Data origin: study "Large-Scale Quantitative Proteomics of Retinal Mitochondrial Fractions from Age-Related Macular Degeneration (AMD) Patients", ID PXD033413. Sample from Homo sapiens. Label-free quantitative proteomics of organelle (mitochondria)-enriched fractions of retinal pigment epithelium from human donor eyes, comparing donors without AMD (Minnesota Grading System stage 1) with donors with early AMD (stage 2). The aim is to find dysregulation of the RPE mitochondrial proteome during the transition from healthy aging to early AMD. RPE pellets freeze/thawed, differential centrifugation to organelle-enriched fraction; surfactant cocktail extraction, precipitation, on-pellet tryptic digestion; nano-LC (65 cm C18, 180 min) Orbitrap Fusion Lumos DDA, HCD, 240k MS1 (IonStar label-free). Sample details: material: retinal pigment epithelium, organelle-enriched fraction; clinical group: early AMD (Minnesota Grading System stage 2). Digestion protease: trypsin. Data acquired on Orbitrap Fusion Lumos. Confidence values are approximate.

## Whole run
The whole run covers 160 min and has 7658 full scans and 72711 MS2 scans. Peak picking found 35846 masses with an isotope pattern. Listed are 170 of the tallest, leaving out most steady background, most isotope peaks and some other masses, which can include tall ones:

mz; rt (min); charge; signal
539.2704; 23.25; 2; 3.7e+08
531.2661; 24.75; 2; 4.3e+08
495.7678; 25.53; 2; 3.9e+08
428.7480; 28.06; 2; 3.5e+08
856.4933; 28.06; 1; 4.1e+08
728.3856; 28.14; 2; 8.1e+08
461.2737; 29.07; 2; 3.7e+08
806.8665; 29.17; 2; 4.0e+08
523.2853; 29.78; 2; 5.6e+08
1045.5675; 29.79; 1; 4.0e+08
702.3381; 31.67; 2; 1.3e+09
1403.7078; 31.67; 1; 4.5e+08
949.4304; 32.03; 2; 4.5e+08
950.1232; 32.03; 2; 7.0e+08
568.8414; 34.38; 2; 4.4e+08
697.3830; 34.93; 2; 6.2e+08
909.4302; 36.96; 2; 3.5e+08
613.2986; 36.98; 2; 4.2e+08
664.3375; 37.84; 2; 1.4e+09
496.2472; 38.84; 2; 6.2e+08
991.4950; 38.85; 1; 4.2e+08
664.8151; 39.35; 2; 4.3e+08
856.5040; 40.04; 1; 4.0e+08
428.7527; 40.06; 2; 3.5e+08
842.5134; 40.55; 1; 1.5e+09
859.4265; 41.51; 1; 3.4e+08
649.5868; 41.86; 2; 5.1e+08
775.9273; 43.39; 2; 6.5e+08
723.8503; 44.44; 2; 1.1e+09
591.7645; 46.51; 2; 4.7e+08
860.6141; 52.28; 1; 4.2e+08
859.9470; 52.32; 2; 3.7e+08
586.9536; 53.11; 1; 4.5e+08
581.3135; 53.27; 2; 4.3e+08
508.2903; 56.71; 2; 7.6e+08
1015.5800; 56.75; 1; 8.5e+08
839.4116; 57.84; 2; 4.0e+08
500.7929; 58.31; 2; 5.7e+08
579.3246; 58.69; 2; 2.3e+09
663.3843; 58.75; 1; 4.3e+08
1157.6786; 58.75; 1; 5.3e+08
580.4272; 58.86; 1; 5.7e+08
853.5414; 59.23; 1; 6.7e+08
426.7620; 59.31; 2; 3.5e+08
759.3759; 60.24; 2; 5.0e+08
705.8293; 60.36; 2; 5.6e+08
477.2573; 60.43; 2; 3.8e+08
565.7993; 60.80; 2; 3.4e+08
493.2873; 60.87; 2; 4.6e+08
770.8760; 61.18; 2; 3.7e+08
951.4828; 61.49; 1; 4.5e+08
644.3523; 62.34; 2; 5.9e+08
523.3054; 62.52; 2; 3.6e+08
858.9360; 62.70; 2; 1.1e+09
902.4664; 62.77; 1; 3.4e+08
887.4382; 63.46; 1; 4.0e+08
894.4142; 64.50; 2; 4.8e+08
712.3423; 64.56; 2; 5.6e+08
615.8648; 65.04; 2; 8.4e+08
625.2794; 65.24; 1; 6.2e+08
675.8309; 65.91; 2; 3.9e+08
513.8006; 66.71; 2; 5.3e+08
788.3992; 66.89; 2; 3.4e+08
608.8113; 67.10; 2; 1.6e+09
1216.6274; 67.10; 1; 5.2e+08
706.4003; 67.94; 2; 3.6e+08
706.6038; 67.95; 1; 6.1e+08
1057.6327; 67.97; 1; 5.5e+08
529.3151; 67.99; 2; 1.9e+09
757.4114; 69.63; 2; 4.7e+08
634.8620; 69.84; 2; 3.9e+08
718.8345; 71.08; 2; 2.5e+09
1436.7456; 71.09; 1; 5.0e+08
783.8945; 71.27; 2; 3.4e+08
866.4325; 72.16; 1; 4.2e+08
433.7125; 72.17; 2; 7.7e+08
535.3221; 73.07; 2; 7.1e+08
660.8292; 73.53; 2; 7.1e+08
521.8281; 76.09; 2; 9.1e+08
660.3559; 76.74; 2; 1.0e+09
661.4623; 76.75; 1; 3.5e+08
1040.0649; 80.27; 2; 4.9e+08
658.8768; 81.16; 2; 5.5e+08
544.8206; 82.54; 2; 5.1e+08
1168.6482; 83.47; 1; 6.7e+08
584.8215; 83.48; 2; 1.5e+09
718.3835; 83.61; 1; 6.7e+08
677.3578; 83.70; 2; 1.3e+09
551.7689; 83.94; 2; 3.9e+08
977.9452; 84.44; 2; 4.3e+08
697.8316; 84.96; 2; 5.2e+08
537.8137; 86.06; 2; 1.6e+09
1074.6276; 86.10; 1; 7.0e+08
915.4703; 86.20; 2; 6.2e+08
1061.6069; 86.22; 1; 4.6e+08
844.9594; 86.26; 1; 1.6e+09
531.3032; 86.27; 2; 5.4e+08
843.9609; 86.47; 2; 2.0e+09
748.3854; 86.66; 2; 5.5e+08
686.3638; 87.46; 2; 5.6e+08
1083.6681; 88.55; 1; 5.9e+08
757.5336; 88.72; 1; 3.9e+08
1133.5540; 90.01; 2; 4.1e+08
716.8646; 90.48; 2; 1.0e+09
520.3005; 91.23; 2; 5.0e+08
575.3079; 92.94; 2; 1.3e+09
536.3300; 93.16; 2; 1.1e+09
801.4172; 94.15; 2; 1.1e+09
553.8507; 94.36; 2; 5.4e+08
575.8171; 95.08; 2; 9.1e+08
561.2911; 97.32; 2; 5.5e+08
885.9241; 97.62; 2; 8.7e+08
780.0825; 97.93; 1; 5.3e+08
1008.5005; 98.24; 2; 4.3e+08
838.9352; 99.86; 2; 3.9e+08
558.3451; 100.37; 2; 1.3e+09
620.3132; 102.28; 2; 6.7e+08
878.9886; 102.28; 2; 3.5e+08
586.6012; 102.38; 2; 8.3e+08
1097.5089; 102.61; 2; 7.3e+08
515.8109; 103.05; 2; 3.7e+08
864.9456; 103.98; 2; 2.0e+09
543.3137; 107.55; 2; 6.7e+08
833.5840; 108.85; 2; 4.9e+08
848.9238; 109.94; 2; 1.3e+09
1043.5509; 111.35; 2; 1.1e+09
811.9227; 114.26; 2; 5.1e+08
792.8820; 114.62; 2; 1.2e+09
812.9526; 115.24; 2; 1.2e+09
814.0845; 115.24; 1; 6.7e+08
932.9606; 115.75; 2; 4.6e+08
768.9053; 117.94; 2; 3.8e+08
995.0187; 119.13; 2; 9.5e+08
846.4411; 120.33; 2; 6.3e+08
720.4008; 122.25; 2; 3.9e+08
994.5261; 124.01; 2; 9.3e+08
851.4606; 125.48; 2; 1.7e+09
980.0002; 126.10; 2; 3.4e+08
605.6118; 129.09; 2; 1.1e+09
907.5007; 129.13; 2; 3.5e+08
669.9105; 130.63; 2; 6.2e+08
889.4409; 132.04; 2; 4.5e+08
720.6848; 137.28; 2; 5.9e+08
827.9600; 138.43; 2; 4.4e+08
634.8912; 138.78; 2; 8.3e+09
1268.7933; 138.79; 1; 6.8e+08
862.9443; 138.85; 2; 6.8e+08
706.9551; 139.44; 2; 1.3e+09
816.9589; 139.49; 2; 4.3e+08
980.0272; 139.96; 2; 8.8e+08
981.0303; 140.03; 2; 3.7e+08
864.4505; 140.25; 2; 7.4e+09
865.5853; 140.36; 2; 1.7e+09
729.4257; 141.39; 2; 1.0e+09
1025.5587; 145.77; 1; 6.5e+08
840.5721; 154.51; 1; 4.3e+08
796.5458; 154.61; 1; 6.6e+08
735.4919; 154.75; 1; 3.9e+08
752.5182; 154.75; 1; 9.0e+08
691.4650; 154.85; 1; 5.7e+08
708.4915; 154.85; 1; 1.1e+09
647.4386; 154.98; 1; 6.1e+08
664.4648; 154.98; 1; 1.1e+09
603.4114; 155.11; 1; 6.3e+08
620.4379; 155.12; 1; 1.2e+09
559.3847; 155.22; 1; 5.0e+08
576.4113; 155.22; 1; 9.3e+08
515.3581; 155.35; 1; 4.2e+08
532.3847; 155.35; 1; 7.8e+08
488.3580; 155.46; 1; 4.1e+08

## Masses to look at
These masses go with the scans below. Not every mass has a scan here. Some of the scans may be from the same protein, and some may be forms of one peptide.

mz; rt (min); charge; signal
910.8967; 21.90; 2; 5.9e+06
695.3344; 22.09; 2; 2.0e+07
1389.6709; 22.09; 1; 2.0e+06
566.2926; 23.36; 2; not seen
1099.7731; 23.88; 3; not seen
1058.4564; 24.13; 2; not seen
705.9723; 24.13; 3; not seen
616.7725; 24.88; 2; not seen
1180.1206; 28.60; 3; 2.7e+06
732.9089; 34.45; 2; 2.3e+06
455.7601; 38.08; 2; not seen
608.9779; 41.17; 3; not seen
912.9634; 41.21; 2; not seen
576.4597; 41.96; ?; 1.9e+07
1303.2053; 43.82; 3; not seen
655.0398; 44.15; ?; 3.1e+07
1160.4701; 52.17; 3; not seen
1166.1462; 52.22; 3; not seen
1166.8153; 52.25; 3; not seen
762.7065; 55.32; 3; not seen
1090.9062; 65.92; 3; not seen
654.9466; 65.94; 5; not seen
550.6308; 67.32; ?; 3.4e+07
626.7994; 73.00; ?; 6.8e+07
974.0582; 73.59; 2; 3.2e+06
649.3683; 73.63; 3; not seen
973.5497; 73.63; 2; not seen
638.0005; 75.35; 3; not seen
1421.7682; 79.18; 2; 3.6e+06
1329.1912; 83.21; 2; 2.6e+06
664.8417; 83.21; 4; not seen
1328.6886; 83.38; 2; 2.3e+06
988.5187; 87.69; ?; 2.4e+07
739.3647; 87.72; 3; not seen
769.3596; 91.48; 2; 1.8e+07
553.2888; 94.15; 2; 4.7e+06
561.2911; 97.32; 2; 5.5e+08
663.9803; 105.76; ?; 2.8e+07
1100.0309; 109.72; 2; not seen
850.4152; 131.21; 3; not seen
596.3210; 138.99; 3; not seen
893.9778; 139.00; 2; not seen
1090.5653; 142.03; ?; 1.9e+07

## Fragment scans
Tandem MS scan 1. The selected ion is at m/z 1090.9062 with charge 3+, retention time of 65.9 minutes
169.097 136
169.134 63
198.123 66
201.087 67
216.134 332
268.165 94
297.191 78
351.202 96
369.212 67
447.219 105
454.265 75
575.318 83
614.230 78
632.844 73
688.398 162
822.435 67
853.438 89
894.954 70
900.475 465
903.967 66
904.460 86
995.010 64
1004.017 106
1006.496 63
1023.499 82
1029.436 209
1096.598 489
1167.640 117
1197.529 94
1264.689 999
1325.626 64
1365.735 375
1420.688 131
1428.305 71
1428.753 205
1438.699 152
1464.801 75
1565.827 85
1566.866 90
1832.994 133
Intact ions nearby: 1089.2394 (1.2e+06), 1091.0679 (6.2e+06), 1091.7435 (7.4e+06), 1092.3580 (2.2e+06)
Assignment: AESKPEEEEPAKLPAVTVTPAPVPDIKGDQK, firm, 99%
Peak labels: y4 = 447.22; y5 = 575.32; y6 = 688.40; y8 = 900.48; y10 = 1096.60; y11 = 1167.64; y12 = 1264.69; y12++ = 632.84; y13 = 1365.74; y14 = 1464.80; y15 = 1565.83; y18 = 1832.99; b2 = 201.09; b9 = 1029.44; b11 = 1197.53; b12 = 1325.63; b13 = 1438.70; b16++ = 853.44; b17++ = 903.97; b19++ = 1004.02; b13-H2O = 1420.69; b17-H2O++ = 894.95; b19-H2O++ = 995.01; internal PA = 169.10; internal SK-H2O = 198.12; internal SK = 216.13; internal PAV = 268.17; internal PAK = 297.19; internal PAVT = 369.21; internal PDIK = 454.27; internal PEEEE = 614.23

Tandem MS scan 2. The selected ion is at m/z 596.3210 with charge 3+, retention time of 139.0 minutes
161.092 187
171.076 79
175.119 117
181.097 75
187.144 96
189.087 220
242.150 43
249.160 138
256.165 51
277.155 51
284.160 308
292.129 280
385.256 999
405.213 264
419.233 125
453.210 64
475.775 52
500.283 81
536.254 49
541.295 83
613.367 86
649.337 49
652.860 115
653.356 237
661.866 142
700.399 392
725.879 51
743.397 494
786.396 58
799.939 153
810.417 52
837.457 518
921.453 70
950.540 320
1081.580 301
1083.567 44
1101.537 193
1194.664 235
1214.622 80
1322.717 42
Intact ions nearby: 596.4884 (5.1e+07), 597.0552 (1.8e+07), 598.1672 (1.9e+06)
Assignment: STIYQLMLHSLDPLR, firm, 99%
Peak labels: y1 = 175.12; y3 = 385.26; y4 = 500.28; y5 = 613.37; y6 = 700.40; y7 = 837.46; y7++ = 419.23; y8 = 950.54; y8++ = 475.78; y9 = 1081.58; y9++ = 541.30; y10 = 1194.66; y11 = 1322.72; y11++ = 661.87; y12++ = 743.40; y13++ = 799.94; b2 = 189.09; y11-H2O++ = 652.86; y11-NH3++ = 653.36; b2-H2O = 171.08; b3-H2O = 284.16; a2 = 161.09; internal QL = 242.15; internal IY-CO = 249.16; internal IY = 277.16; internal YQ = 292.13; internal IYQ = 405.21; internal HSLD = 453.21; internal YQLM = 536.25

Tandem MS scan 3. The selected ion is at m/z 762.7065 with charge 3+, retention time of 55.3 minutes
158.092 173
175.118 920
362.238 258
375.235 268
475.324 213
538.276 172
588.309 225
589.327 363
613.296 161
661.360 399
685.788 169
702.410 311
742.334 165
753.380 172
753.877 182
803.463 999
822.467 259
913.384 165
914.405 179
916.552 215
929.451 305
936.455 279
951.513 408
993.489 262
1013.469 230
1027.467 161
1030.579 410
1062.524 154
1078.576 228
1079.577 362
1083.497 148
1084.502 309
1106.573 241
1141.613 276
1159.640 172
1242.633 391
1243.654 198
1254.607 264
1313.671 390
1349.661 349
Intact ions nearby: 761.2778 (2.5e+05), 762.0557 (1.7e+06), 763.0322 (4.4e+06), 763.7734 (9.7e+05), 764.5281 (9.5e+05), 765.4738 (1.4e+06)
Assignment: M(+15.99)ENHKS(+27.99)NNKENITIVDISR, speculative, 20% / (+27.99)-M(+15.99)ENHKSNNKENITIVDISR, speculative, 10%
Peak labels, taking the likeliest candidate: y1 = 175.12; y3 = 375.24; y5 = 589.33; y6 = 702.41; y7 = 803.46; y8 = 916.55; y9 = 1030.58; y10 = 1159.64; b11++ = 685.79; b12++ = 742.33; y1-NH3 = 158.09; y10-H2O = 1141.61

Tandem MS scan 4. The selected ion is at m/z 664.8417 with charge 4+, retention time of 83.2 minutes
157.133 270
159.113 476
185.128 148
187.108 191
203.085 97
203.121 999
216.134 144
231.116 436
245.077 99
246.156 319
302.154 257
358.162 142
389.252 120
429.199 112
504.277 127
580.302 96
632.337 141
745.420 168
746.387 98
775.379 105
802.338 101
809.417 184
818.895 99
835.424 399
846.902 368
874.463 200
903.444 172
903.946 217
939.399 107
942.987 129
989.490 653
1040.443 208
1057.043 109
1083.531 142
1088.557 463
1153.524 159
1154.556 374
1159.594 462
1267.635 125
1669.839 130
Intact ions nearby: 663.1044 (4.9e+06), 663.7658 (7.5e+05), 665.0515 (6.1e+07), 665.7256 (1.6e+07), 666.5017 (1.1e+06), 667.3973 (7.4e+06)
Assignment: VMALEDLSKPGDGAIAVDELQDNKK, firm, 99%
Peak labels: y3 = 389.25; y4 = 504.28; y5 = 632.34; y6 = 745.42; y7 = 874.46; y8 = 989.49; y9 = 1088.56; y10 = 1159.59; y10++ = 580.30; y16 = 1669.84; y16++ = 835.42; y18++ = 942.99; y20++ = 1057.04; y23+++ = 809.42; b2 = 231.12; b3 = 302.15; a2 = 203.12; internal AL-CO = 157.13; internal AL = 185.13; internal MA = 203.09; internal SK = 216.13; internal ED = 245.08; internal LED = 358.16; internal ALED = 429.20
Looks chimeric with: SVIGSGPQLLTHYYDDAR (3+), giving b2 = 187.11; y2 = 246.16; y6 = 802.34; y7 = 939.40; y8 = 1040.44; y9 = 1153.52

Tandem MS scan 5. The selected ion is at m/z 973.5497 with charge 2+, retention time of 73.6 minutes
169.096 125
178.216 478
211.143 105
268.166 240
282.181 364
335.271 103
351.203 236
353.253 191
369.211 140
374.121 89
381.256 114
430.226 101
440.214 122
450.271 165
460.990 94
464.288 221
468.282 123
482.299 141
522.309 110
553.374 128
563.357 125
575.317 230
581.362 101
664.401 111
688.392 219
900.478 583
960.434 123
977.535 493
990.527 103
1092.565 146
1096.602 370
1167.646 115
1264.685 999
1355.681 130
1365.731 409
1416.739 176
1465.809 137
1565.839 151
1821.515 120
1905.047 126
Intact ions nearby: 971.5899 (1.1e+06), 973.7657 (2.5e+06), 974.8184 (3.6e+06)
Compared with scan 1, this peptide measures about 1324.61 Da lighter. Shared peaks include scan 1's y5, y6, y8, y10, y11, y12, y13 and y15.
Assignment: LPAVTVTPAPVPDIKGDQK, firm, 99%
Peak labels: y5 = 575.32; y6 = 688.39; y8 = 900.48; y10 = 1096.60; y11 = 1167.65; y12 = 1264.69; y13 = 1365.73; y15 = 1565.84; b2 = 211.14; b3 = 282.18; b4 = 381.26; b5 = 482.30; b6 = 581.36; b5-H2O = 464.29; b6-H2O = 563.36; b7-H2O = 664.40; a4 = 353.25; a6 = 553.37; internal PA = 169.10; internal PAV = 268.17; internal PAVT = 369.21; internal PAVTV = 468.28

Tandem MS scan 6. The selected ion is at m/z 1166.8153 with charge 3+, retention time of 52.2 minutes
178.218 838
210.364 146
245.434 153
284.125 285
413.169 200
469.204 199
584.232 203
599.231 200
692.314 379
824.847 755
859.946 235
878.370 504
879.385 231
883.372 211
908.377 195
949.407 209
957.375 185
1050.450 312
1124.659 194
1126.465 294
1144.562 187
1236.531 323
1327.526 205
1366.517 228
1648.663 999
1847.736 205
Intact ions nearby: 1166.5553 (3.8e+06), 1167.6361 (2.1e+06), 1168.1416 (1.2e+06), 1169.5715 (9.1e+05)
Assignment: ENPGGQEDVAEAESTGEM(+15.99)PGEEGETAGEGETEEK selected as M+3, tentative, 60%
Peak labels: y6 = 692.31; y8 = 878.37; y9 = 949.41; y10 = 1050.45; y12 = 1236.53; y16 = 1648.66; y16++ = 824.85; b11 = 1126.47; b18 = 1847.74; b9-H2O = 908.38; internal PGE = 284.13; internal PGEE = 413.17; internal PGGQE = 469.20; internal PGGQED = 584.23; internal PGEEGE = 599.23

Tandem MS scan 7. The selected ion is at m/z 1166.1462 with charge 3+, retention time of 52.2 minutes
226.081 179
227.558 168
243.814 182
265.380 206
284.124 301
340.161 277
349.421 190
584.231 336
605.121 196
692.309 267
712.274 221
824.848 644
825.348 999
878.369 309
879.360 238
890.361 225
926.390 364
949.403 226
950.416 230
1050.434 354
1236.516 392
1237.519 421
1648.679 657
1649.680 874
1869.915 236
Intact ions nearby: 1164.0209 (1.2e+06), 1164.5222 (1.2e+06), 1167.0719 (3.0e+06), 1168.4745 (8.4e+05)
Assignment: ENPGGQEDVAEAESTGEM(+15.99)PGEEGETAGEGETEEK selected as M+1, tentative, 40% / ENP(+15.99)GGQEDVAEAESTGEMPGEEGETAGEGETEEK selected as M+1, speculative, 20%
Peak labels, taking the likeliest candidate: y6 = 692.31; y8 = 878.37; y9 = 949.40; y12 = 1236.52; y16 = 1648.68; y16++ = 824.85; b9 = 926.39; b2-H2O = 226.08; internal PGE = 284.12; internal PGGQ = 340.16; internal PGGQED = 584.23; y16++ 13C = 825.35; y12 13C = 1237.52; y16 13C = 1649.68

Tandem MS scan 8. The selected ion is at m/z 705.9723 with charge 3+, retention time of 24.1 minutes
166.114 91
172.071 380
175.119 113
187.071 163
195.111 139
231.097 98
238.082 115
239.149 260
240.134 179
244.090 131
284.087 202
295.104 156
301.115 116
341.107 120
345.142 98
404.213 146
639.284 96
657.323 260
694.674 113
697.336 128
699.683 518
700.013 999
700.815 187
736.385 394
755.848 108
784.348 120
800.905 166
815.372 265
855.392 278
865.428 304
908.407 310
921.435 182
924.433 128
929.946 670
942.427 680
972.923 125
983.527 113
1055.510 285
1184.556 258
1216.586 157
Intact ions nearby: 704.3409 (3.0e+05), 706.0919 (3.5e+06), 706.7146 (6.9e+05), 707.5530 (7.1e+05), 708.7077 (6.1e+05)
Assignment: GNEGETESQELSAENHGEAK, good, 90%
Peak labels: y4 = 404.21; y7 = 784.35; y8 = 855.39; y9 = 942.43; y10 = 1055.51; y11 = 1184.56; y15++ = 815.37; y17++ = 908.41; y18++ = 972.92; b2 = 172.07; b3 = 301.12; y9-H2O = 924.43; y14-H2O++ = 755.85; b3-NH3 = 284.09; b4-NH3 = 341.11; internal ESQ = 345.14

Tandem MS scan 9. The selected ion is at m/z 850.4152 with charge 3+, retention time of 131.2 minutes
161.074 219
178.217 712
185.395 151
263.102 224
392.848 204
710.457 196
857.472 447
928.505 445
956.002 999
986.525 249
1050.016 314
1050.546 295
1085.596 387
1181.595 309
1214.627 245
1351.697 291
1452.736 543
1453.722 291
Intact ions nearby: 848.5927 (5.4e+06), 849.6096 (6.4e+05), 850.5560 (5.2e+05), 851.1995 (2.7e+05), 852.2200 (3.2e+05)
Assignment: GMFDSTPTFLTHEVEANVLTSPR, good, 90%
Peak labels: y8 = 857.47; y9 = 986.53; y10 = 1085.60; y11 = 1214.63; y12 = 1351.70; y13 = 1452.74; y17++ = 956.00; a2 = 161.07; internal FD = 263.10

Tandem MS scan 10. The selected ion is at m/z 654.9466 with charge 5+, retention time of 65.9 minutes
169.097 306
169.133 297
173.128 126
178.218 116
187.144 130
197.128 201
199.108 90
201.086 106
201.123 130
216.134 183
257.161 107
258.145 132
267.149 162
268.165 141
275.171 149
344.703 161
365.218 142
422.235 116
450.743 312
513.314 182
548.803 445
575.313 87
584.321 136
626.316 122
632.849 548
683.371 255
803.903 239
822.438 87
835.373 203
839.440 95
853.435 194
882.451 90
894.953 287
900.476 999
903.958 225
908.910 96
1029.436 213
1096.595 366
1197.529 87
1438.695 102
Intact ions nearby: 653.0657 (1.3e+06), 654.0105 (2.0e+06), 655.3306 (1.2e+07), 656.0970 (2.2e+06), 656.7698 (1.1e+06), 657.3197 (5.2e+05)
Same neutral mass as scan 1, in a different charge state and at about the same time. Recurring here: scan 1's b11, b13, b16++, b17++, y5, y8, y10 and y12++.
Assignment: AESKPEEEEPAKLPAVTVTPAPVPDIKGDQK, firm, 99%
Peak labels: y2 = 275.17; y5 = 575.31; y6++ = 344.70; y8 = 900.48; y8++ = 450.74; y10 = 1096.60; y10++ = 548.80; y11++ = 584.32; y12++ = 632.85; y12+++ = 422.24; y13++ = 683.37; b2 = 201.09; b9 = 1029.44; b11 = 1197.53; b13 = 1438.70; b15++ = 803.90; b16++ = 853.44; b17++ = 903.96; y2-H2O = 257.16; y2-NH3 = 258.15; b17-H2O++ = 894.95; internal PA = 169.10; internal PV-CO = 169.13; internal VT-CO = 173.13; internal PV = 197.13; internal TP = 199.11; internal VT = 201.12; internal SK = 216.13; internal PAV = 268.17; internal PAPV = 365.22; internal PDIKGD = 626.32

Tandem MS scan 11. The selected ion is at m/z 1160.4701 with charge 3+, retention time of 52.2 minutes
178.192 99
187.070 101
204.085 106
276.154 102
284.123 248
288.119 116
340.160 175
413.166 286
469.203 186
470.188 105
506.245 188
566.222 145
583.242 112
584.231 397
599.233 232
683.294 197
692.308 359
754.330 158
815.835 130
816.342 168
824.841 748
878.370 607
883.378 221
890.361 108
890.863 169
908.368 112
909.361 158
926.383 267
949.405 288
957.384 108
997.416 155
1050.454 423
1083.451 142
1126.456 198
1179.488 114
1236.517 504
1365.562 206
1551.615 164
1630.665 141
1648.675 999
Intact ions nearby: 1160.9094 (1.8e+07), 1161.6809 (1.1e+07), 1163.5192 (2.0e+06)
Assignment: ENPGGQEDVAEAESTGEMPGEEGETAGEGETEEK, good, 90%
Peak labels: y2 = 276.15; y4 = 506.25; y6 = 692.31; y8 = 878.37; y9 = 949.41; y10 = 1050.45; y11 = 1179.49; y12 = 1236.52; y13 = 1365.56; y15 = 1551.62; y16 = 1648.68; y16++ = 824.84; y17++ = 890.36; b6 = 583.24; b9 = 926.38; b10 = 997.42; b11 = 1126.46; y16-H2O = 1630.67; y16-H2O++ = 815.84; b6-NH3 = 566.22; b9-H2O = 908.37; b9-NH3 = 909.36; internal GE = 187.07; internal PGE = 284.12; internal AES = 288.12; internal PGGQ = 340.16; internal PGEE = 413.17; internal PGGQE = 469.20; internal PGEEG = 470.19; internal PGGQED = 584.23; y16-H2O++ 13C = 816.34; y17++ 13C = 890.86

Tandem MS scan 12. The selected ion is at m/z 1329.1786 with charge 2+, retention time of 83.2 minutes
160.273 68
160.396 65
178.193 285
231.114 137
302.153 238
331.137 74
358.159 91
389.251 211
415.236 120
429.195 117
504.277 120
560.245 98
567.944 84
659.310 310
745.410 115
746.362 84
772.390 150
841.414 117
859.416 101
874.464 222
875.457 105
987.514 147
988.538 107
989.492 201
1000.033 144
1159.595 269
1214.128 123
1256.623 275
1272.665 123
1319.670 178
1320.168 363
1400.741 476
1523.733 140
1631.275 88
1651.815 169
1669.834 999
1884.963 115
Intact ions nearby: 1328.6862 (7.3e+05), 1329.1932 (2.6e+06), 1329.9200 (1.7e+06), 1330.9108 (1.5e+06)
Assignment: VMALEDLSKPGDGAIAVDELQDNKK selected as M+1, firm, 99%
Peak labels: y3 = 389.25; y4 = 504.28; y6 = 745.41; y7 = 874.46; y8 = 989.49; y10 = 1159.60; y11 = 1272.67; y13 = 1400.74; y16 = 1669.83; y18 = 1884.96; b2 = 231.11; b3 = 302.15; b4 = 415.24; b6 = 659.31; b7 = 772.39; b8 = 859.42; b9 = 987.51; b12 = 1256.62; y16-H2O = 1651.82; b8-H2O = 841.41; prec-H2O++ = 1319.67; prec-NH3++ = 1320.17; internal LED = 358.16; internal ALED = 429.20

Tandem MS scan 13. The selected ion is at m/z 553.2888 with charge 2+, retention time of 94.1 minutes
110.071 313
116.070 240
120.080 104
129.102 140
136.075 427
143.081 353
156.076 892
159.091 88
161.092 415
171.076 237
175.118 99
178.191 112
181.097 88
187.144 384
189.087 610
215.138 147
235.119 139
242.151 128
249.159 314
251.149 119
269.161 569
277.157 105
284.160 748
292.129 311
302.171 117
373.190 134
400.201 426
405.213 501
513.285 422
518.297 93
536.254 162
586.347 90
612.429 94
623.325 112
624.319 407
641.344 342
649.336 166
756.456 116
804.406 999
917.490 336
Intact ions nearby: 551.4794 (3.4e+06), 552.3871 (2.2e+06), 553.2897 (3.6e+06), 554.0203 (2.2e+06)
Compared with scan 2, the neutral mass is about 681.38 Da lighter. The peaks in common include that scan's b2. Shifted by that mass: that scan's y7 to 156.08 (y1 here), y8 to 269.16 (y2 here), y9 to 400.20 (y3 here), y10 to 513.29 (y4 here), y11 to 641.34 (y5 here).
Assignment: STIYQLMLH, firm, 99%
Peak labels: y1 = 156.08; y2 = 269.16; y3 = 400.20; y4 = 513.29; y5 = 641.34; y6 = 804.41; y7 = 917.49; b2 = 189.09; b3 = 302.17; y2-H2O = 251.15; y5-NH3 = 624.32; b2-H2O = 171.08; b3-H2O = 284.16; a2 = 161.09; internal TI-CO = 187.14; internal TI = 215.14; internal QL = 242.15; internal IY-CO = 249.16; internal IY = 277.16; internal YQ = 292.13; internal QLM = 373.19; internal IYQ = 405.21; internal IYQL = 518.30; internal YQLM = 536.25; imm(H) = 110.07; imm(Y) = 136.08

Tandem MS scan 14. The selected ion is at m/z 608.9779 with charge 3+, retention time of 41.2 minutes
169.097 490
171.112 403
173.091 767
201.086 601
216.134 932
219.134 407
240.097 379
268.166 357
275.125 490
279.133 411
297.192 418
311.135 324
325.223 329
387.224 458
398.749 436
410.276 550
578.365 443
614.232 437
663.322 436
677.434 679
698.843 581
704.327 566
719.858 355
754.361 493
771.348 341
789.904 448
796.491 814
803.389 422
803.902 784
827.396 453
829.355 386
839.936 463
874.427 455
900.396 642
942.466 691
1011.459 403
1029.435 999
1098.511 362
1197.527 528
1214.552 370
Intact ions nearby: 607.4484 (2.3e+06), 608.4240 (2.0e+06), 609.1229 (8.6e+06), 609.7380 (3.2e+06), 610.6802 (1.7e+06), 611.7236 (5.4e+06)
Against scan 10, this peptide measures about 1445.78 Da lighter. The peaks in common include scan 10's b2, b9, b11 and b15++.
Assignment: AESKPEEEEPAKLPAVT, firm, 99%
Peak labels: y2 = 219.13; y4 = 387.22; y8 = 796.49; y8++ = 398.75; b2 = 201.09; b7 = 771.35; b8 = 900.40; b9 = 1029.44; b11 = 1197.53; b12++ = 663.32; b13++ = 719.86; b15++ = 803.90; a2 = 173.09; internal PAV = 268.17; internal PAK = 297.19; internal PAKL = 410.28; internal PAKLPA = 578.37; internal PEEEE = 614.23

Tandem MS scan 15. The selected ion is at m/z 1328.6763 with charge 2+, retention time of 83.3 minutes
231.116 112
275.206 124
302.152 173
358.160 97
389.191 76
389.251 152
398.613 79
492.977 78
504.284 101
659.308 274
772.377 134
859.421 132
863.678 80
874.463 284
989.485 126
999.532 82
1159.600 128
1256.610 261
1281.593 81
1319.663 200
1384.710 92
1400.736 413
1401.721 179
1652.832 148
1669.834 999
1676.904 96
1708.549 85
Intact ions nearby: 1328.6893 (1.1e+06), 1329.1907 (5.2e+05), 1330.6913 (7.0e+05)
Same neutral mass as scan 4, at another charge and at about the same time. The peaks in common include scan 4's b2, b3, y3, y4, y7, y8, y10 and y16.
Assignment: VMALEDLSKPGDGAIAVDELQDNKK, firm, 99%
Peak labels: y2 = 275.21; y3 = 389.25; y4 = 504.28; y7 = 874.46; y8 = 989.49; y10 = 1159.60; y13 = 1400.74; y16 = 1669.83; y19++ = 999.53; b2 = 231.12; b3 = 302.15; b6 = 659.31; b7 = 772.38; b8 = 859.42; b12 = 1256.61; y16-NH3 = 1652.83; prec-H2O++ = 1319.66; internal LED = 358.16

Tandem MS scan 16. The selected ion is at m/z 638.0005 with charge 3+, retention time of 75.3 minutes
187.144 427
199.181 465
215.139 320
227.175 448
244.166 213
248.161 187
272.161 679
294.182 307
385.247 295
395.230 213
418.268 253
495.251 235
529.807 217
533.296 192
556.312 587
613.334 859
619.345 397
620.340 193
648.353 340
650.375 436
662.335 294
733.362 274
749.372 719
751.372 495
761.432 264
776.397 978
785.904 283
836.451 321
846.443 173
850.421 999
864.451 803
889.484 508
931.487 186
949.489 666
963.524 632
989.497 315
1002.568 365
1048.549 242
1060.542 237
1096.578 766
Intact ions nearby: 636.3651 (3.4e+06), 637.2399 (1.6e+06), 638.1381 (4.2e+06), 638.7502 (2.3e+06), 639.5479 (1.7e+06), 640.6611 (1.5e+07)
Assignment: KSTGFETLVVTSEDGITK, firm, 99%
Peak labels: y2 = 248.16; y4 = 418.27; y5 = 533.30; y6 = 662.34; y7 = 749.37; y8 = 850.42; y9 = 949.49; y10 = 1048.55; b7 = 751.37; b8 = 864.45; b9 = 963.52; y9-H2O = 931.49; b7-H2O = 733.36; b8-H2O = 846.44; a8 = 836.45; internal GIT = 272.16

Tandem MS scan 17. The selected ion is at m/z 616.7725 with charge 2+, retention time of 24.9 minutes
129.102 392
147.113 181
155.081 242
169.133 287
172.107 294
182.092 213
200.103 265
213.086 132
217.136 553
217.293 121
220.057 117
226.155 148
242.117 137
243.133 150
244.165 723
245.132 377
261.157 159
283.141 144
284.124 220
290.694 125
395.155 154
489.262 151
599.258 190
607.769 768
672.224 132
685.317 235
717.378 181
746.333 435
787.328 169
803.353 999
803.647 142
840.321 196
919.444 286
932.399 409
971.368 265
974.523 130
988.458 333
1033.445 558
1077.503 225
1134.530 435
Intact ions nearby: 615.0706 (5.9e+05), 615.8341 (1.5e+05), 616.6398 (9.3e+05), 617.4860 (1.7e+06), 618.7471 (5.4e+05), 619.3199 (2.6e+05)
Assignment: QATEGPC(+57.02)NMPK, firm, 99%
Peak labels: y1 = 147.11; y2 = 244.17; y6 = 746.33; y7 = 803.35; y8 = 932.40; y9 = 1033.45; b2 = 200.10; y1-H2O = 129.10; y2-H2O = 226.16; b2-H2O = 182.09; b3-H2O = 283.14; b3-NH3 = 284.12; b9-H2O = 971.37; a2 = 172.11; prec-H2O++ = 607.77; internal GP = 155.08

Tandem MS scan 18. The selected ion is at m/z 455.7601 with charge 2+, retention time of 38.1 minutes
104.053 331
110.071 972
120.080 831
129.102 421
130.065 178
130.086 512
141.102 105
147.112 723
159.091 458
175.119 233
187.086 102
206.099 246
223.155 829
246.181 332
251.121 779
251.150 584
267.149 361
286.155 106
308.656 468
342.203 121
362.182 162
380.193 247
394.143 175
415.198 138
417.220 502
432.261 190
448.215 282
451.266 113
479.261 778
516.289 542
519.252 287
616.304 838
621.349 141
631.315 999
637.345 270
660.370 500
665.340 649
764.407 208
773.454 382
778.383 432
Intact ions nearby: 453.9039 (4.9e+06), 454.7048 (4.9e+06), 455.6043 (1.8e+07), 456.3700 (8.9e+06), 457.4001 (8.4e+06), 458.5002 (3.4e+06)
Assignment: HIEVWVK, firm, 99%
Peak labels: y1 = 147.11; y2 = 246.18; y3 = 432.26; y5 = 660.37; y6 = 773.45; b2 = 251.15; b3 = 380.19; b4 = 479.26; b5 = 665.34; b6 = 764.41; y1-H2O = 129.10; y1-NH3 = 130.09; b3-H2O = 362.18; a2 = 223.16; a4 = 451.27; a5 = 637.35; internal VW = 286.16; internal IEV = 342.20; internal EVW = 415.20; imm(H) = 110.07; imm(W) = 159.09
Looks chimeric with: MFDVGGQR (2+), giving y1 = 175.12; b3 = 394.14; y4 = 417.22; y5 = 516.29; y6 = 631.32; y7 = 778.38

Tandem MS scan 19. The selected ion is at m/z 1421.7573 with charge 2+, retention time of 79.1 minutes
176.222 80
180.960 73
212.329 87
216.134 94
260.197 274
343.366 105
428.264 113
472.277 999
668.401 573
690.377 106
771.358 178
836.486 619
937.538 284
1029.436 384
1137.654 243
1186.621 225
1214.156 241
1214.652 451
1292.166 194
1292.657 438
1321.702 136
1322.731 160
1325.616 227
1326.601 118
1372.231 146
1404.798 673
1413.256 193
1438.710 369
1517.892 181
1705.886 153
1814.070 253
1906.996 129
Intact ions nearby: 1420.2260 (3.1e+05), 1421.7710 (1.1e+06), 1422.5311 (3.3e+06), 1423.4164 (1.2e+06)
Relative to scan 10, the neutral mass is about 428.20 Da lighter. The peaks in common include scan 10's b9 and b13. Shifted by that mass: that scan's y8 to 472.28 (y4 here), y10 to 668.40 (y6 here).
Assignment: AESKPEEEEPAKLPAVTVTPAPVPDIK, good, 90%
Peak labels: y2 = 260.20; y4 = 472.28; y6 = 668.40; y8 = 836.49; y9 = 937.54; y11 = 1137.65; y14 = 1404.80; y15 = 1517.89; y18 = 1814.07; y23++ = 1214.16; y25++ = 1321.70; b7 = 771.36; b9 = 1029.44; b12 = 1325.62; b13 = 1438.71; b16 = 1705.89; b25++ = 1292.17; prec-NH3++ = 1413.26; internal SK = 216.13; y23++ 13C = 1214.65; b25++ 13C = 1292.66

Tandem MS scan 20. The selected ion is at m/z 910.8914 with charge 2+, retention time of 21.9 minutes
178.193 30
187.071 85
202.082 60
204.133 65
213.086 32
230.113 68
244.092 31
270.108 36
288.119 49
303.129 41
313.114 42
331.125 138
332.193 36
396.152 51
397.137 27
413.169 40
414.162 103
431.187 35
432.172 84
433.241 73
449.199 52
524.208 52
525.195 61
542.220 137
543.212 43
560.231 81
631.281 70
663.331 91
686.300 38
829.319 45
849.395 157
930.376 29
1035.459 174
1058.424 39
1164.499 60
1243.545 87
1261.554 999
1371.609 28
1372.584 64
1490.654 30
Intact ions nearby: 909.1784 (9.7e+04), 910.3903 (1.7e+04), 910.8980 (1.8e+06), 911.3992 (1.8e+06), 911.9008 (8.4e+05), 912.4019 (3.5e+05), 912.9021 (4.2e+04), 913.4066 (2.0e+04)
Assignment: SGGETQPEGEGETETQGK, firm, 99%
Peak labels: y2 = 204.13; y3 = 332.19; y4 = 433.24; y6 = 663.33; y8 = 849.40; y10 = 1035.46; y11 = 1164.50; y12 = 1261.55; y12++ = 631.28; y14 = 1490.65; b3 = 202.08; b4 = 331.13; b5 = 432.17; b6 = 560.23; y12-H2O = 1243.55; y13-H2O = 1371.61; y13-NH3 = 1372.58; y13-H2O++ = 686.30; b4-H2O = 313.11; b5-H2O = 414.16; b6-H2O = 542.22; a4 = 303.13; internal GE = 187.07; internal TQ = 230.11; internal GGE = 244.09; internal GET-H2O = 270.11; internal GET = 288.12; internal PEGE = 413.17

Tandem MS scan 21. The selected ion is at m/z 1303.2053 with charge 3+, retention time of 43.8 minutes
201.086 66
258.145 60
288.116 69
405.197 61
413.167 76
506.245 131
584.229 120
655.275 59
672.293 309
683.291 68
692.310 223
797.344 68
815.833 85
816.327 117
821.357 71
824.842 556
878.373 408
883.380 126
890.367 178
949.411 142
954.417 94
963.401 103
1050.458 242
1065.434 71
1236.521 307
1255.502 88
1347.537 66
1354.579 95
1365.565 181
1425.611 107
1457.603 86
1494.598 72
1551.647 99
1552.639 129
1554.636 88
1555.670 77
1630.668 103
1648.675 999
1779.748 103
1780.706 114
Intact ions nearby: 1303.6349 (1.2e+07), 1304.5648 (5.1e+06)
Relative to scan 11, this peptide measures about 428.21 Da heavier. The peaks in common include that scan's y9, y10, y12, y13, y15, y16, y16++ and y17++. Moved by the same mass: scan 11's b9 to 1354.58 (b13 here), b10 to 1425.61 (b14 here), b11 to 1554.64 (b15 here).
Assignment: GDQKENPGGQEDVAEAESTGEMPGEEGETAGEGETEEK, firm, 99%
Peak labels: y3 = 405.20; y4 = 506.25; y6 = 692.31; y7 = 821.36; y8 = 878.37; y9 = 949.41; y10 = 1050.46; y12 = 1236.52; y13 = 1365.57; y13++ = 683.29; y14 = 1494.60; y15 = 1551.65; y16 = 1648.68; y16++ = 824.84; y17 = 1779.75; y17++ = 890.37; b6 = 672.29; b9 = 883.38; b12 = 1255.50; b13 = 1354.58; b14 = 1425.61; b15 = 1554.64; y2-H2O = 258.15; y13-H2O = 1347.54; y16-H2O = 1630.67; y16-H2O++ = 815.83; y16-NH3++ = 816.33; b6-NH3 = 655.28; b19-NH3++ = 963.40; internal AE = 201.09; internal PGEE = 413.17; internal PGGQED = 584.23; y15 13C = 1552.64

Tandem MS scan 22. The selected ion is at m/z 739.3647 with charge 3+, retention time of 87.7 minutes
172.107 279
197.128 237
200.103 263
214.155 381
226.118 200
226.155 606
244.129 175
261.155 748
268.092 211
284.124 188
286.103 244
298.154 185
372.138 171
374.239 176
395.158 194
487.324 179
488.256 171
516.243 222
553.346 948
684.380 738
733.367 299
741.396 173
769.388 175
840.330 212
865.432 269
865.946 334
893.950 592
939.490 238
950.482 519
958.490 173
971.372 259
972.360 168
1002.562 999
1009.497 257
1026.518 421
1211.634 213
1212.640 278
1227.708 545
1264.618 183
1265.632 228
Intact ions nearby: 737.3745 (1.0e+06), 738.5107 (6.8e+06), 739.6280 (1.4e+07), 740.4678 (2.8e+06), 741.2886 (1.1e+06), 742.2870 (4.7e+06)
Assignment: QATEGPC(+57.02)NMPKPGVFDLINK, good, 90%
Peak labels: y2 = 261.16; y3 = 374.24; y4 = 487.32; y9 = 1002.56; y11 = 1227.71; y15++ = 865.43; y16++ = 893.95; b2 = 200.10; y2-NH3 = 244.13; b3-NH3 = 284.12; b8-H2O = 840.33; b9-H2O = 971.37; b9-NH3 = 972.36; a2 = 172.11; prec-H2O+++ = 733.37; internal PK = 226.16; internal PGVFD = 516.24

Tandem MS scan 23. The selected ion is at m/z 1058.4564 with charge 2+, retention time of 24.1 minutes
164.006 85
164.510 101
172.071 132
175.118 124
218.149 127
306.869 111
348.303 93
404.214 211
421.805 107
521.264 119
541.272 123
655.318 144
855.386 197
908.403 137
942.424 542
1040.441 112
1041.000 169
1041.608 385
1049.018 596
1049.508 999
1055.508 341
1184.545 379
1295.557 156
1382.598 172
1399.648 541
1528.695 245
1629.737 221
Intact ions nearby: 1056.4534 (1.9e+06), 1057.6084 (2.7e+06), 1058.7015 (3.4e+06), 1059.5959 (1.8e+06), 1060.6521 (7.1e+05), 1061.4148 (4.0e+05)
The same neutral mass as scan 8, in a different charge state and at about the same time. Recurring here: scan 8's b2, y4, y8, y9, y10, y11 and y17++.
Assignment: GNEGETESQELSAENHGEAK, firm, 99%
Peak labels: y2 = 218.15; y4 = 404.21; y5 = 541.27; y6 = 655.32; y8 = 855.39; y9 = 942.42; y10 = 1055.51; y11 = 1184.55; y13 = 1399.65; y14 = 1528.70; y15 = 1629.74; y17++ = 908.40; b2 = 172.07; y13-NH3 = 1382.60

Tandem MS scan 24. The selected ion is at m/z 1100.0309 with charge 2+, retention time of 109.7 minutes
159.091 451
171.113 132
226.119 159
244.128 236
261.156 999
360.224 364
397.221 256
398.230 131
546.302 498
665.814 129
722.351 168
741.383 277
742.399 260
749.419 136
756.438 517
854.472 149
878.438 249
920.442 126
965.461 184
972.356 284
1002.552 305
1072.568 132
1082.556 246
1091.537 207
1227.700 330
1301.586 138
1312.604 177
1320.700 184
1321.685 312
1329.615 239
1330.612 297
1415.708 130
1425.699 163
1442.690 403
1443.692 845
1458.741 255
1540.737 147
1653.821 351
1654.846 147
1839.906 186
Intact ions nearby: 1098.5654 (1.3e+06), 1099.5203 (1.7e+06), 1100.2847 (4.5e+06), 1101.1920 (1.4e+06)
Against scan 22, the neutral mass is about 17.03 Da lighter. The peaks in common include that scan's y2, y9 and y11.
Assignment: (-17.03)-QATEGPC(+57.02)NMPKPGVFDLINK, tentative, 60%
Peak labels: y2 = 261.16; y6 = 749.42; y9 = 1002.55; y11 = 1227.70; b9 = 972.36; y2-NH3 = 244.13

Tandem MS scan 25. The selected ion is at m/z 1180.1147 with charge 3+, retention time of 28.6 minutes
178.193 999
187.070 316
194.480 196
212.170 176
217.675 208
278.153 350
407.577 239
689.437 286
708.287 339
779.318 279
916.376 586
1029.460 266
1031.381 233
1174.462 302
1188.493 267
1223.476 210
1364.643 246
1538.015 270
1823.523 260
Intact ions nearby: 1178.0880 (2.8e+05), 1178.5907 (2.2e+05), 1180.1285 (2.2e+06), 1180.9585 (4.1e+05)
Assignment: GEEC(+57.02)EDENEAEGKGDNEGEDEGEIHAEDGEMK selected as M+1, tentative, 60%
Peak labels: y2 = 278.15; y6 = 708.29; y7 = 779.32; y8 = 916.38; y9 = 1029.46; b2 = 187.07

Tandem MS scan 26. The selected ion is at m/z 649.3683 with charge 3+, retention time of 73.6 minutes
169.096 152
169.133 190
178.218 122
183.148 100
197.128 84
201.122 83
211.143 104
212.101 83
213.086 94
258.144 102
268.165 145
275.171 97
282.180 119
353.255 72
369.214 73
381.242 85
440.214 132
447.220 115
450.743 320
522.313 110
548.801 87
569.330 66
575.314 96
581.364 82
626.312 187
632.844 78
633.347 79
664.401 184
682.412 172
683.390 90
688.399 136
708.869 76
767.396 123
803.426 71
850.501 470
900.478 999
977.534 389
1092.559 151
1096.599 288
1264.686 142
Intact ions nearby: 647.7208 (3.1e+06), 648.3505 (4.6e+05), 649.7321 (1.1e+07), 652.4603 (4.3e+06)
Same neutral mass as scan 5, in a different charge state and at about the same time. Recurring here: that scan's b2, b3, b6, y5, y6, y8, y10 and y12.
Assignment: LPAVTVTPAPVPDIKGDQK, firm, 99%
Peak labels: y2 = 275.17; y4 = 447.22; y5 = 575.31; y6 = 688.40; y7 = 803.43; y8 = 900.48; y8++ = 450.74; y10 = 1096.60; y10++ = 548.80; y12 = 1264.69; y12++ = 632.84; b2 = 211.14; b3 = 282.18; b6 = 581.36; b7 = 682.41; b9 = 850.50; y2-NH3 = 258.14; b7-H2O = 664.40; a2 = 183.15; internal PA = 169.10; internal PV-CO = 169.13; internal PV = 197.13; internal VT = 201.12; internal PD = 213.09; internal PAV = 268.17; internal PAVT = 369.21; internal PAVTVT = 569.33; internal PDIKGD = 626.31; y12++ 13C = 633.35
Looks chimeric with: AAADSDPNLDPLMNPHIR (3+), giving y4 = 522.31; y6 = 767.40; y8 = 977.53; y9 = 1092.56

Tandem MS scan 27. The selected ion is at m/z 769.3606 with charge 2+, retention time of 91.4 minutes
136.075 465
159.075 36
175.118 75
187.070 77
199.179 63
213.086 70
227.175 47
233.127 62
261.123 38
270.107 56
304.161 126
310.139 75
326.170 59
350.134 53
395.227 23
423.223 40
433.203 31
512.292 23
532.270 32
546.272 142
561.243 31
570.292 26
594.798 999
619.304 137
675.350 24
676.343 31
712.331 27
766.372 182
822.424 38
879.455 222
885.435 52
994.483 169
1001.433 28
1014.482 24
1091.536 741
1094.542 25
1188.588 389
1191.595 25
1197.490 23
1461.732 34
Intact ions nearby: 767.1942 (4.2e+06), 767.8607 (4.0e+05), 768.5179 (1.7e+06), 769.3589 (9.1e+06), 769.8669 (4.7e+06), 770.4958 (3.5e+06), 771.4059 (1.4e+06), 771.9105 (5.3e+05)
Assignment: GEYPPDLFSVEER, firm, 99%
Peak labels: y1 = 175.12; y2 = 304.16; y3 = 433.20; y4 = 532.27; y5 = 619.30; y6 = 766.37; y7 = 879.46; y8 = 994.48; y9 = 1091.54; y9++ = 546.27; y10 = 1188.59; y10++ = 594.80; b2 = 187.07; b3 = 350.13; a2 = 159.08; internal PD = 213.09; internal YP-CO = 233.13; internal YP = 261.12; internal PPD = 310.14; internal PDL = 326.17; internal PPDL = 423.22; internal PPDLF = 570.29; imm(Y) = 136.08

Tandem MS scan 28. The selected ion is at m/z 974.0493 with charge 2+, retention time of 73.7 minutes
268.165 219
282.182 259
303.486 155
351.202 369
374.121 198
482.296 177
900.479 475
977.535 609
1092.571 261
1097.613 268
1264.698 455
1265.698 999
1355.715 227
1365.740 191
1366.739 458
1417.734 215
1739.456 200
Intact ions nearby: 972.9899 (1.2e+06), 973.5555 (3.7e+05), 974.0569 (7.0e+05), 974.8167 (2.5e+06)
Assignment: LPAVTVTPAPVPDIKGDQK selected as M+1, good, 90%
Peak labels: y8 = 900.48; y12 = 1264.70; y13 = 1365.74; b3 = 282.18; b5 = 482.30; internal PAV = 268.17; y12 13C = 1265.70; y13 13C = 1366.74

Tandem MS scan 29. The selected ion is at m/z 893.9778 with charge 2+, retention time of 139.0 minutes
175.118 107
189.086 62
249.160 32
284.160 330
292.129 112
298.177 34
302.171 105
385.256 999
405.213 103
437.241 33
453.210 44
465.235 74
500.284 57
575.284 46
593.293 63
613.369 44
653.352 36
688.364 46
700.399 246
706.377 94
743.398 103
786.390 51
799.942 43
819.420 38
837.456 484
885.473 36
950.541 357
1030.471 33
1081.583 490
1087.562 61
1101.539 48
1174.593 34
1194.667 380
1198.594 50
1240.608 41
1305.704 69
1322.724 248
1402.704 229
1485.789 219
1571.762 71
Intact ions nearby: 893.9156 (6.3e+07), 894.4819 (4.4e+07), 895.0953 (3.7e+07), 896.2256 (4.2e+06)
Same neutral mass as scan 2, in a different charge state and at about the same time. The peaks in common include scan 2's y6, y7, y8, y9, y10, y11, y12++ and y13++.
Assignment: STIYQLMLHSLDPLR, firm, 99%
Peak labels: y1 = 175.12; y3 = 385.26; y4 = 500.28; y5 = 613.37; y6 = 700.40; y7 = 837.46; y8 = 950.54; y9 = 1081.58; y10 = 1194.67; y11 = 1322.72; y12 = 1485.79; y12++ = 743.40; y13++ = 799.94; b2 = 189.09; b3 = 302.17; b4 = 465.24; b5 = 593.29; b6 = 706.38; b9 = 1087.56; b10 = 1174.59; b12 = 1402.70; y11-NH3 = 1305.70; y11-NH3++ = 653.35; b3-H2O = 284.16; b5-H2O = 575.28; b6-H2O = 688.36; a4 = 437.24; prec-NH3++ = 885.47; internal YQ = 292.13; internal IYQ = 405.21; internal HSLD = 453.21

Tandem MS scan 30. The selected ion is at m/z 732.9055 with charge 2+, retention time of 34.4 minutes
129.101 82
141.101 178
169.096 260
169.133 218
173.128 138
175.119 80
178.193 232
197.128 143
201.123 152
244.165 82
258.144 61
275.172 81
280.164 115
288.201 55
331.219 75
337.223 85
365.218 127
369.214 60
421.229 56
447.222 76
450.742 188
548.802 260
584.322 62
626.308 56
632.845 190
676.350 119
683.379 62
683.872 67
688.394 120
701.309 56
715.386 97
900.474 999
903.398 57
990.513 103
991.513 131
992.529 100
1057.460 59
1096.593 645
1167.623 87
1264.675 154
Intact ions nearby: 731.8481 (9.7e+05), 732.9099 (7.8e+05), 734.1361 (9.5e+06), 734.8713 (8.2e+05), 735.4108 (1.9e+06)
Against scan 26, this peptide measures about 481.29 Da lighter. Recurring here: scan 26's y4, y6, y8, y8++, y10, y10++, y12 and y12++. Moved by the same mass: scan 26's b7 to 201.12 (b2 here), b9 to 369.21 (b4 here).
Assignment: VTPAPVPDIKGDQK, firm, 99%
Peak labels: y2 = 275.17; y4 = 447.22; y6 = 688.39; y8 = 900.47; y8++ = 450.74; y10 = 1096.59; y10++ = 548.80; y11 = 1167.62; y11++ = 584.32; y12 = 1264.68; y12++ = 632.85; y13++ = 683.38; b2 = 201.12; b4 = 369.21; y1-H2O = 129.10; y2-NH3 = 258.14; b3-H2O = 280.16; a2 = 173.13; internal PA-CO = 141.10; internal PA = 169.10; internal PV-CO = 169.13; internal PV = 197.13; internal PAPV = 365.22; internal PDIKGD = 626.31

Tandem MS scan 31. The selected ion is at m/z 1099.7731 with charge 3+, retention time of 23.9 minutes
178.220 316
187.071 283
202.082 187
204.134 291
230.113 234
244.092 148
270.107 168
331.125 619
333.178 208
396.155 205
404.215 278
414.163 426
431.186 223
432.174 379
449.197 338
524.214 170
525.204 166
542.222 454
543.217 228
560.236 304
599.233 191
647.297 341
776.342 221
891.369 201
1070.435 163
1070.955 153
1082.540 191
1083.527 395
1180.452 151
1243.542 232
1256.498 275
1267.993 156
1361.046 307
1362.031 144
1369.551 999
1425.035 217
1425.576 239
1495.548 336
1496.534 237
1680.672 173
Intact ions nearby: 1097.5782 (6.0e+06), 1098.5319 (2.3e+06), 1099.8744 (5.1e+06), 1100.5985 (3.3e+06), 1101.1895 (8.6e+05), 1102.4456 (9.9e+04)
Relative to scan 20, this peptide measures about 1476.53 Da heavier. Shared peaks include scan 20's b3, b4, b5, b6 and y2. Shifted by that mass, divided by the ion's charge: that scan's y12++ to 1369.55 (y25++ here).
Assignment: SGGETQPEGEGETETQGKGEEC(+57.02)EDENEAEGK, firm, 99%
Peak labels: y2 = 204.13; y3 = 333.18; y4 = 404.22; y6 = 647.30; y7 = 776.34; y8 = 891.37; y10 = 1180.45; y13 = 1495.55; y15 = 1680.67; y19++ = 1070.44; y23++ = 1256.50; y25++ = 1369.55; b3 = 202.08; b4 = 331.13; b5 = 432.17; b6 = 560.24; y25-NH3++ = 1361.05; b5-H2O = 414.16; b6-H2O = 542.22; internal GE = 187.07; internal TQ = 230.11; internal EN = 244.09; internal PEGEGE = 599.23

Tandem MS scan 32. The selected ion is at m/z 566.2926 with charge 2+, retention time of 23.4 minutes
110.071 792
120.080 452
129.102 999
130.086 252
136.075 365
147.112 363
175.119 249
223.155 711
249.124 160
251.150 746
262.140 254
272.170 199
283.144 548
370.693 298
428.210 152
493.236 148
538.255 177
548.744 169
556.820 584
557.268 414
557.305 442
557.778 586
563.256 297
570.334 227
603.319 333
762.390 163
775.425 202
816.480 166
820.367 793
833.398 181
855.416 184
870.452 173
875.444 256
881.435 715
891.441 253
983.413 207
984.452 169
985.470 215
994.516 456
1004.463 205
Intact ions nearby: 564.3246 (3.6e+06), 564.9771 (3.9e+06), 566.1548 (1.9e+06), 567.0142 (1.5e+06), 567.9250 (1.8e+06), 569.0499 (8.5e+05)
Assignment: HLTNKFEDK, firm, 99%
Peak labels: y1 = 147.11; y2 = 262.14; y4 = 538.26; y7 = 881.44; y8 = 994.52; b2 = 251.15; b7 = 870.45; b8 = 985.47; b8++ = 493.24; y1-H2O = 129.10; y1-NH3 = 130.09; a2 = 223.16; prec-NH3++ = 557.78; imm(H) = 110.07; imm(F) = 120.08

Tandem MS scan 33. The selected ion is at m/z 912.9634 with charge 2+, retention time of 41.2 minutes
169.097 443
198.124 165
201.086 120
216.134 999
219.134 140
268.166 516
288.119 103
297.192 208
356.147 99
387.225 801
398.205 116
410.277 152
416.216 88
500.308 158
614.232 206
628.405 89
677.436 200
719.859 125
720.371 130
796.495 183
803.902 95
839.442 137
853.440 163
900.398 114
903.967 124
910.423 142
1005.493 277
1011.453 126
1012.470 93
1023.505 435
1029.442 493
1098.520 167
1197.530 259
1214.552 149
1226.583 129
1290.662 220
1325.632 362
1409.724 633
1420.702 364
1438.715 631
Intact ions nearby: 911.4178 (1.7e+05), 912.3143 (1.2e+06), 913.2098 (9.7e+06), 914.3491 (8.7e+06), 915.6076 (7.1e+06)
The same neutral mass as scan 14, in a different charge state and at about the same time. The peaks in common include that scan's b8, b9, b11, b13++, b15++, y2, y4 and y8.
Assignment: AESKPEEEEPAKLPAVT, firm, 99%
Peak labels: y2 = 219.13; y4 = 387.23; y5 = 500.31; y6 = 628.41; y8 = 796.50; y13 = 1409.72; b2 = 201.09; b3 = 288.12; b4 = 416.22; b8 = 900.40; b9 = 1029.44; b11 = 1197.53; b12 = 1325.63; b13 = 1438.72; b13++ = 719.86; b15++ = 803.90; b16++ = 853.44; b4-H2O = 398.21; b13-H2O = 1420.70; prec-H2O++ = 903.97; internal PA = 169.10; internal SK-H2O = 198.12; internal SK = 216.13; internal PAV = 268.17; internal PAK = 297.19; internal PEE = 356.15; internal PAKL = 410.28; internal PEEEE = 614.23

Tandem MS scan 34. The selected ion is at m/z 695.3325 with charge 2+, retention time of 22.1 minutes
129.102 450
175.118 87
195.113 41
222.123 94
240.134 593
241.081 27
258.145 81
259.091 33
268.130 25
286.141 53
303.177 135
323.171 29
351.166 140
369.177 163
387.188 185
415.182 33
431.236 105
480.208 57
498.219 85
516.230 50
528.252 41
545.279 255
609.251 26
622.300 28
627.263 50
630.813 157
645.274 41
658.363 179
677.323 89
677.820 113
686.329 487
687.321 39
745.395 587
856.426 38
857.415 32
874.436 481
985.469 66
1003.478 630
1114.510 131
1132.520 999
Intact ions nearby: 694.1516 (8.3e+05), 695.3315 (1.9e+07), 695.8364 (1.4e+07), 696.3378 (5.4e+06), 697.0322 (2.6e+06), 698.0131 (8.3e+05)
Assignment: EKEEESLNQGAR, firm, 99%
Peak labels: y1 = 175.12; y3 = 303.18; y4 = 431.24; y5 = 545.28; y6 = 658.36; y7 = 745.40; y8 = 874.44; y9 = 1003.48; y10 = 1132.52; y11++ = 630.81; b2 = 258.15; b3 = 387.19; b4 = 516.23; b5 = 645.27; y5-NH3 = 528.25; y8-H2O = 856.43; y8-NH3 = 857.42; y9-H2O = 985.47; y10-H2O = 1114.51; y11-NH3++ = 622.30; b2-H2O = 240.13; b3-H2O = 369.18; b4-H2O = 498.22; b5-H2O = 627.26; prec-H2O++ = 686.33; internal EE-H2O = 241.08; internal EE = 259.09

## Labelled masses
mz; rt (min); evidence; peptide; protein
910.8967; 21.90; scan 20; SGGETQPEGEGETETQGK; SLC24A1
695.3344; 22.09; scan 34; EKEEESLNQGAR; SLC24A1
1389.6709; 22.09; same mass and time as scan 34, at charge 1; EKEEESLNQGAR; SLC24A1
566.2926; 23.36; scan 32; HLTNKFEDK; PDIA3
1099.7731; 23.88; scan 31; SGGETQPEGEGETETQGKGEEC(+57.02)EDENEAEGK; SLC24A1
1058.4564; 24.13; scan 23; GNEGETESQELSAENHGEAK; SLC24A1
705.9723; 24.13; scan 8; GNEGETESQELSAENHGEAK; SLC24A1
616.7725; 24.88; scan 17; QATEGPC(+57.02)NMPK; ECI2
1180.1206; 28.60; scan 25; GEEC(+57.02)EDENEAEGKGDNEGEDEGEIHAEDGEMK selected as M+1 (uncertain); SLC24A1, if the peptide is right
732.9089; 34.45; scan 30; VTPAPVPDIKGDQK; SLC24A1
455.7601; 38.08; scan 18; HIEVWVK; SLC24A1
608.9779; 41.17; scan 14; AESKPEEEEPAKLPAVT; SLC24A1
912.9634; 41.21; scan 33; AESKPEEEEPAKLPAVT; SLC24A1
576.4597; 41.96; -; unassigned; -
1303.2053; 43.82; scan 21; GDQKENPGGQEDVAEAESTGEMPGEEGETAGEGETEEK; SLC24A1
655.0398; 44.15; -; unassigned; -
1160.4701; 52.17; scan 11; ENPGGQEDVAEAESTGEMPGEEGETAGEGETEEK; SLC24A1
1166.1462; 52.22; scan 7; ENPGGQEDVAEAESTGEM(+15.99)PGEEGETAGEGETEEK selected as M+1 (only a guess); SLC24A1, if the peptide is right
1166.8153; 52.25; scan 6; ENPGGQEDVAEAESTGEM(+15.99)PGEEGETAGEGETEEK selected as M+3 (uncertain); SLC24A1, if the peptide is right
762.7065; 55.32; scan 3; M(+15.99)ENHKS(+27.99)NNKENITIVDISR (only a guess); TMEM126A, if the peptide is right
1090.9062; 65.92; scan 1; AESKPEEEEPAKLPAVTVTPAPVPDIKGDQK; SLC24A1
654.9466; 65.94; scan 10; AESKPEEEEPAKLPAVTVTPAPVPDIKGDQK; SLC24A1
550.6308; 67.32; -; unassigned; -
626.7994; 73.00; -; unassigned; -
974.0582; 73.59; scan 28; LPAVTVTPAPVPDIKGDQK selected as M+1; SLC24A1
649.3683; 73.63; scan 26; LPAVTVTPAPVPDIKGDQK; SLC24A1
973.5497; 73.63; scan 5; LPAVTVTPAPVPDIKGDQK; SLC24A1
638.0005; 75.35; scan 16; KSTGFETLVVTSEDGITK; ECI2
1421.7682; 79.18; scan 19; AESKPEEEEPAKLPAVTVTPAPVPDIK; SLC24A1
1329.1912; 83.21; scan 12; VMALEDLSKPGDGAIAVDELQDNKK selected as M+1; SLC24A1
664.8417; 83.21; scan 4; VMALEDLSKPGDGAIAVDELQDNKK; SLC24A1
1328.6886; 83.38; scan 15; VMALEDLSKPGDGAIAVDELQDNKK; SLC24A1
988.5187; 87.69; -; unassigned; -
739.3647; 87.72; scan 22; QATEGPC(+57.02)NMPKPGVFDLINK; ECI2
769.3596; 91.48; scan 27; GEYPPDLFSVEER; SLC24A1
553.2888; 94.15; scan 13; STIYQLMLH; SLC24A1
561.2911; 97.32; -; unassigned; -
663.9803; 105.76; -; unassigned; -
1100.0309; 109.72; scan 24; (-17.03)-QATEGPC(+57.02)NMPKPGVFDLINK (uncertain); ECI2, if the peptide is right
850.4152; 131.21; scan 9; GMFDSTPTFLTHEVEANVLTSPR; SLC24A1
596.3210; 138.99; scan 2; STIYQLMLHSLDPLR; SLC24A1
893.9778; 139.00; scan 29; STIYQLMLHSLDPLR; SLC24A1
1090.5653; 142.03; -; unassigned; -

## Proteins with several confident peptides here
- Scans 1, 2, 4, 5, 8, 9, 10, 11, 12, 13, 14, 15, 18, 19, 20, 21, 23, 26, 27, 28, 29, 30, 31, 33 and 34: 17 peptides of Sodium/potassium/calcium exchanger 1 (SLC24A1, O60721). These scans cover residues 251-273, 438-450, 605-611, 622-646, 669-683, 690-701, 708-803 and 823-842 of its 1099 residues. Scans 6, 7 and 25 may belong here too.
- Scans 16, 17 and 22: 3 peptides of Enoyl-CoA delta isomerase 2 (ECI2, O75521). These scans cover residues 71-90 and 135-152 of its 394 residues. Scan 24 may belong here too.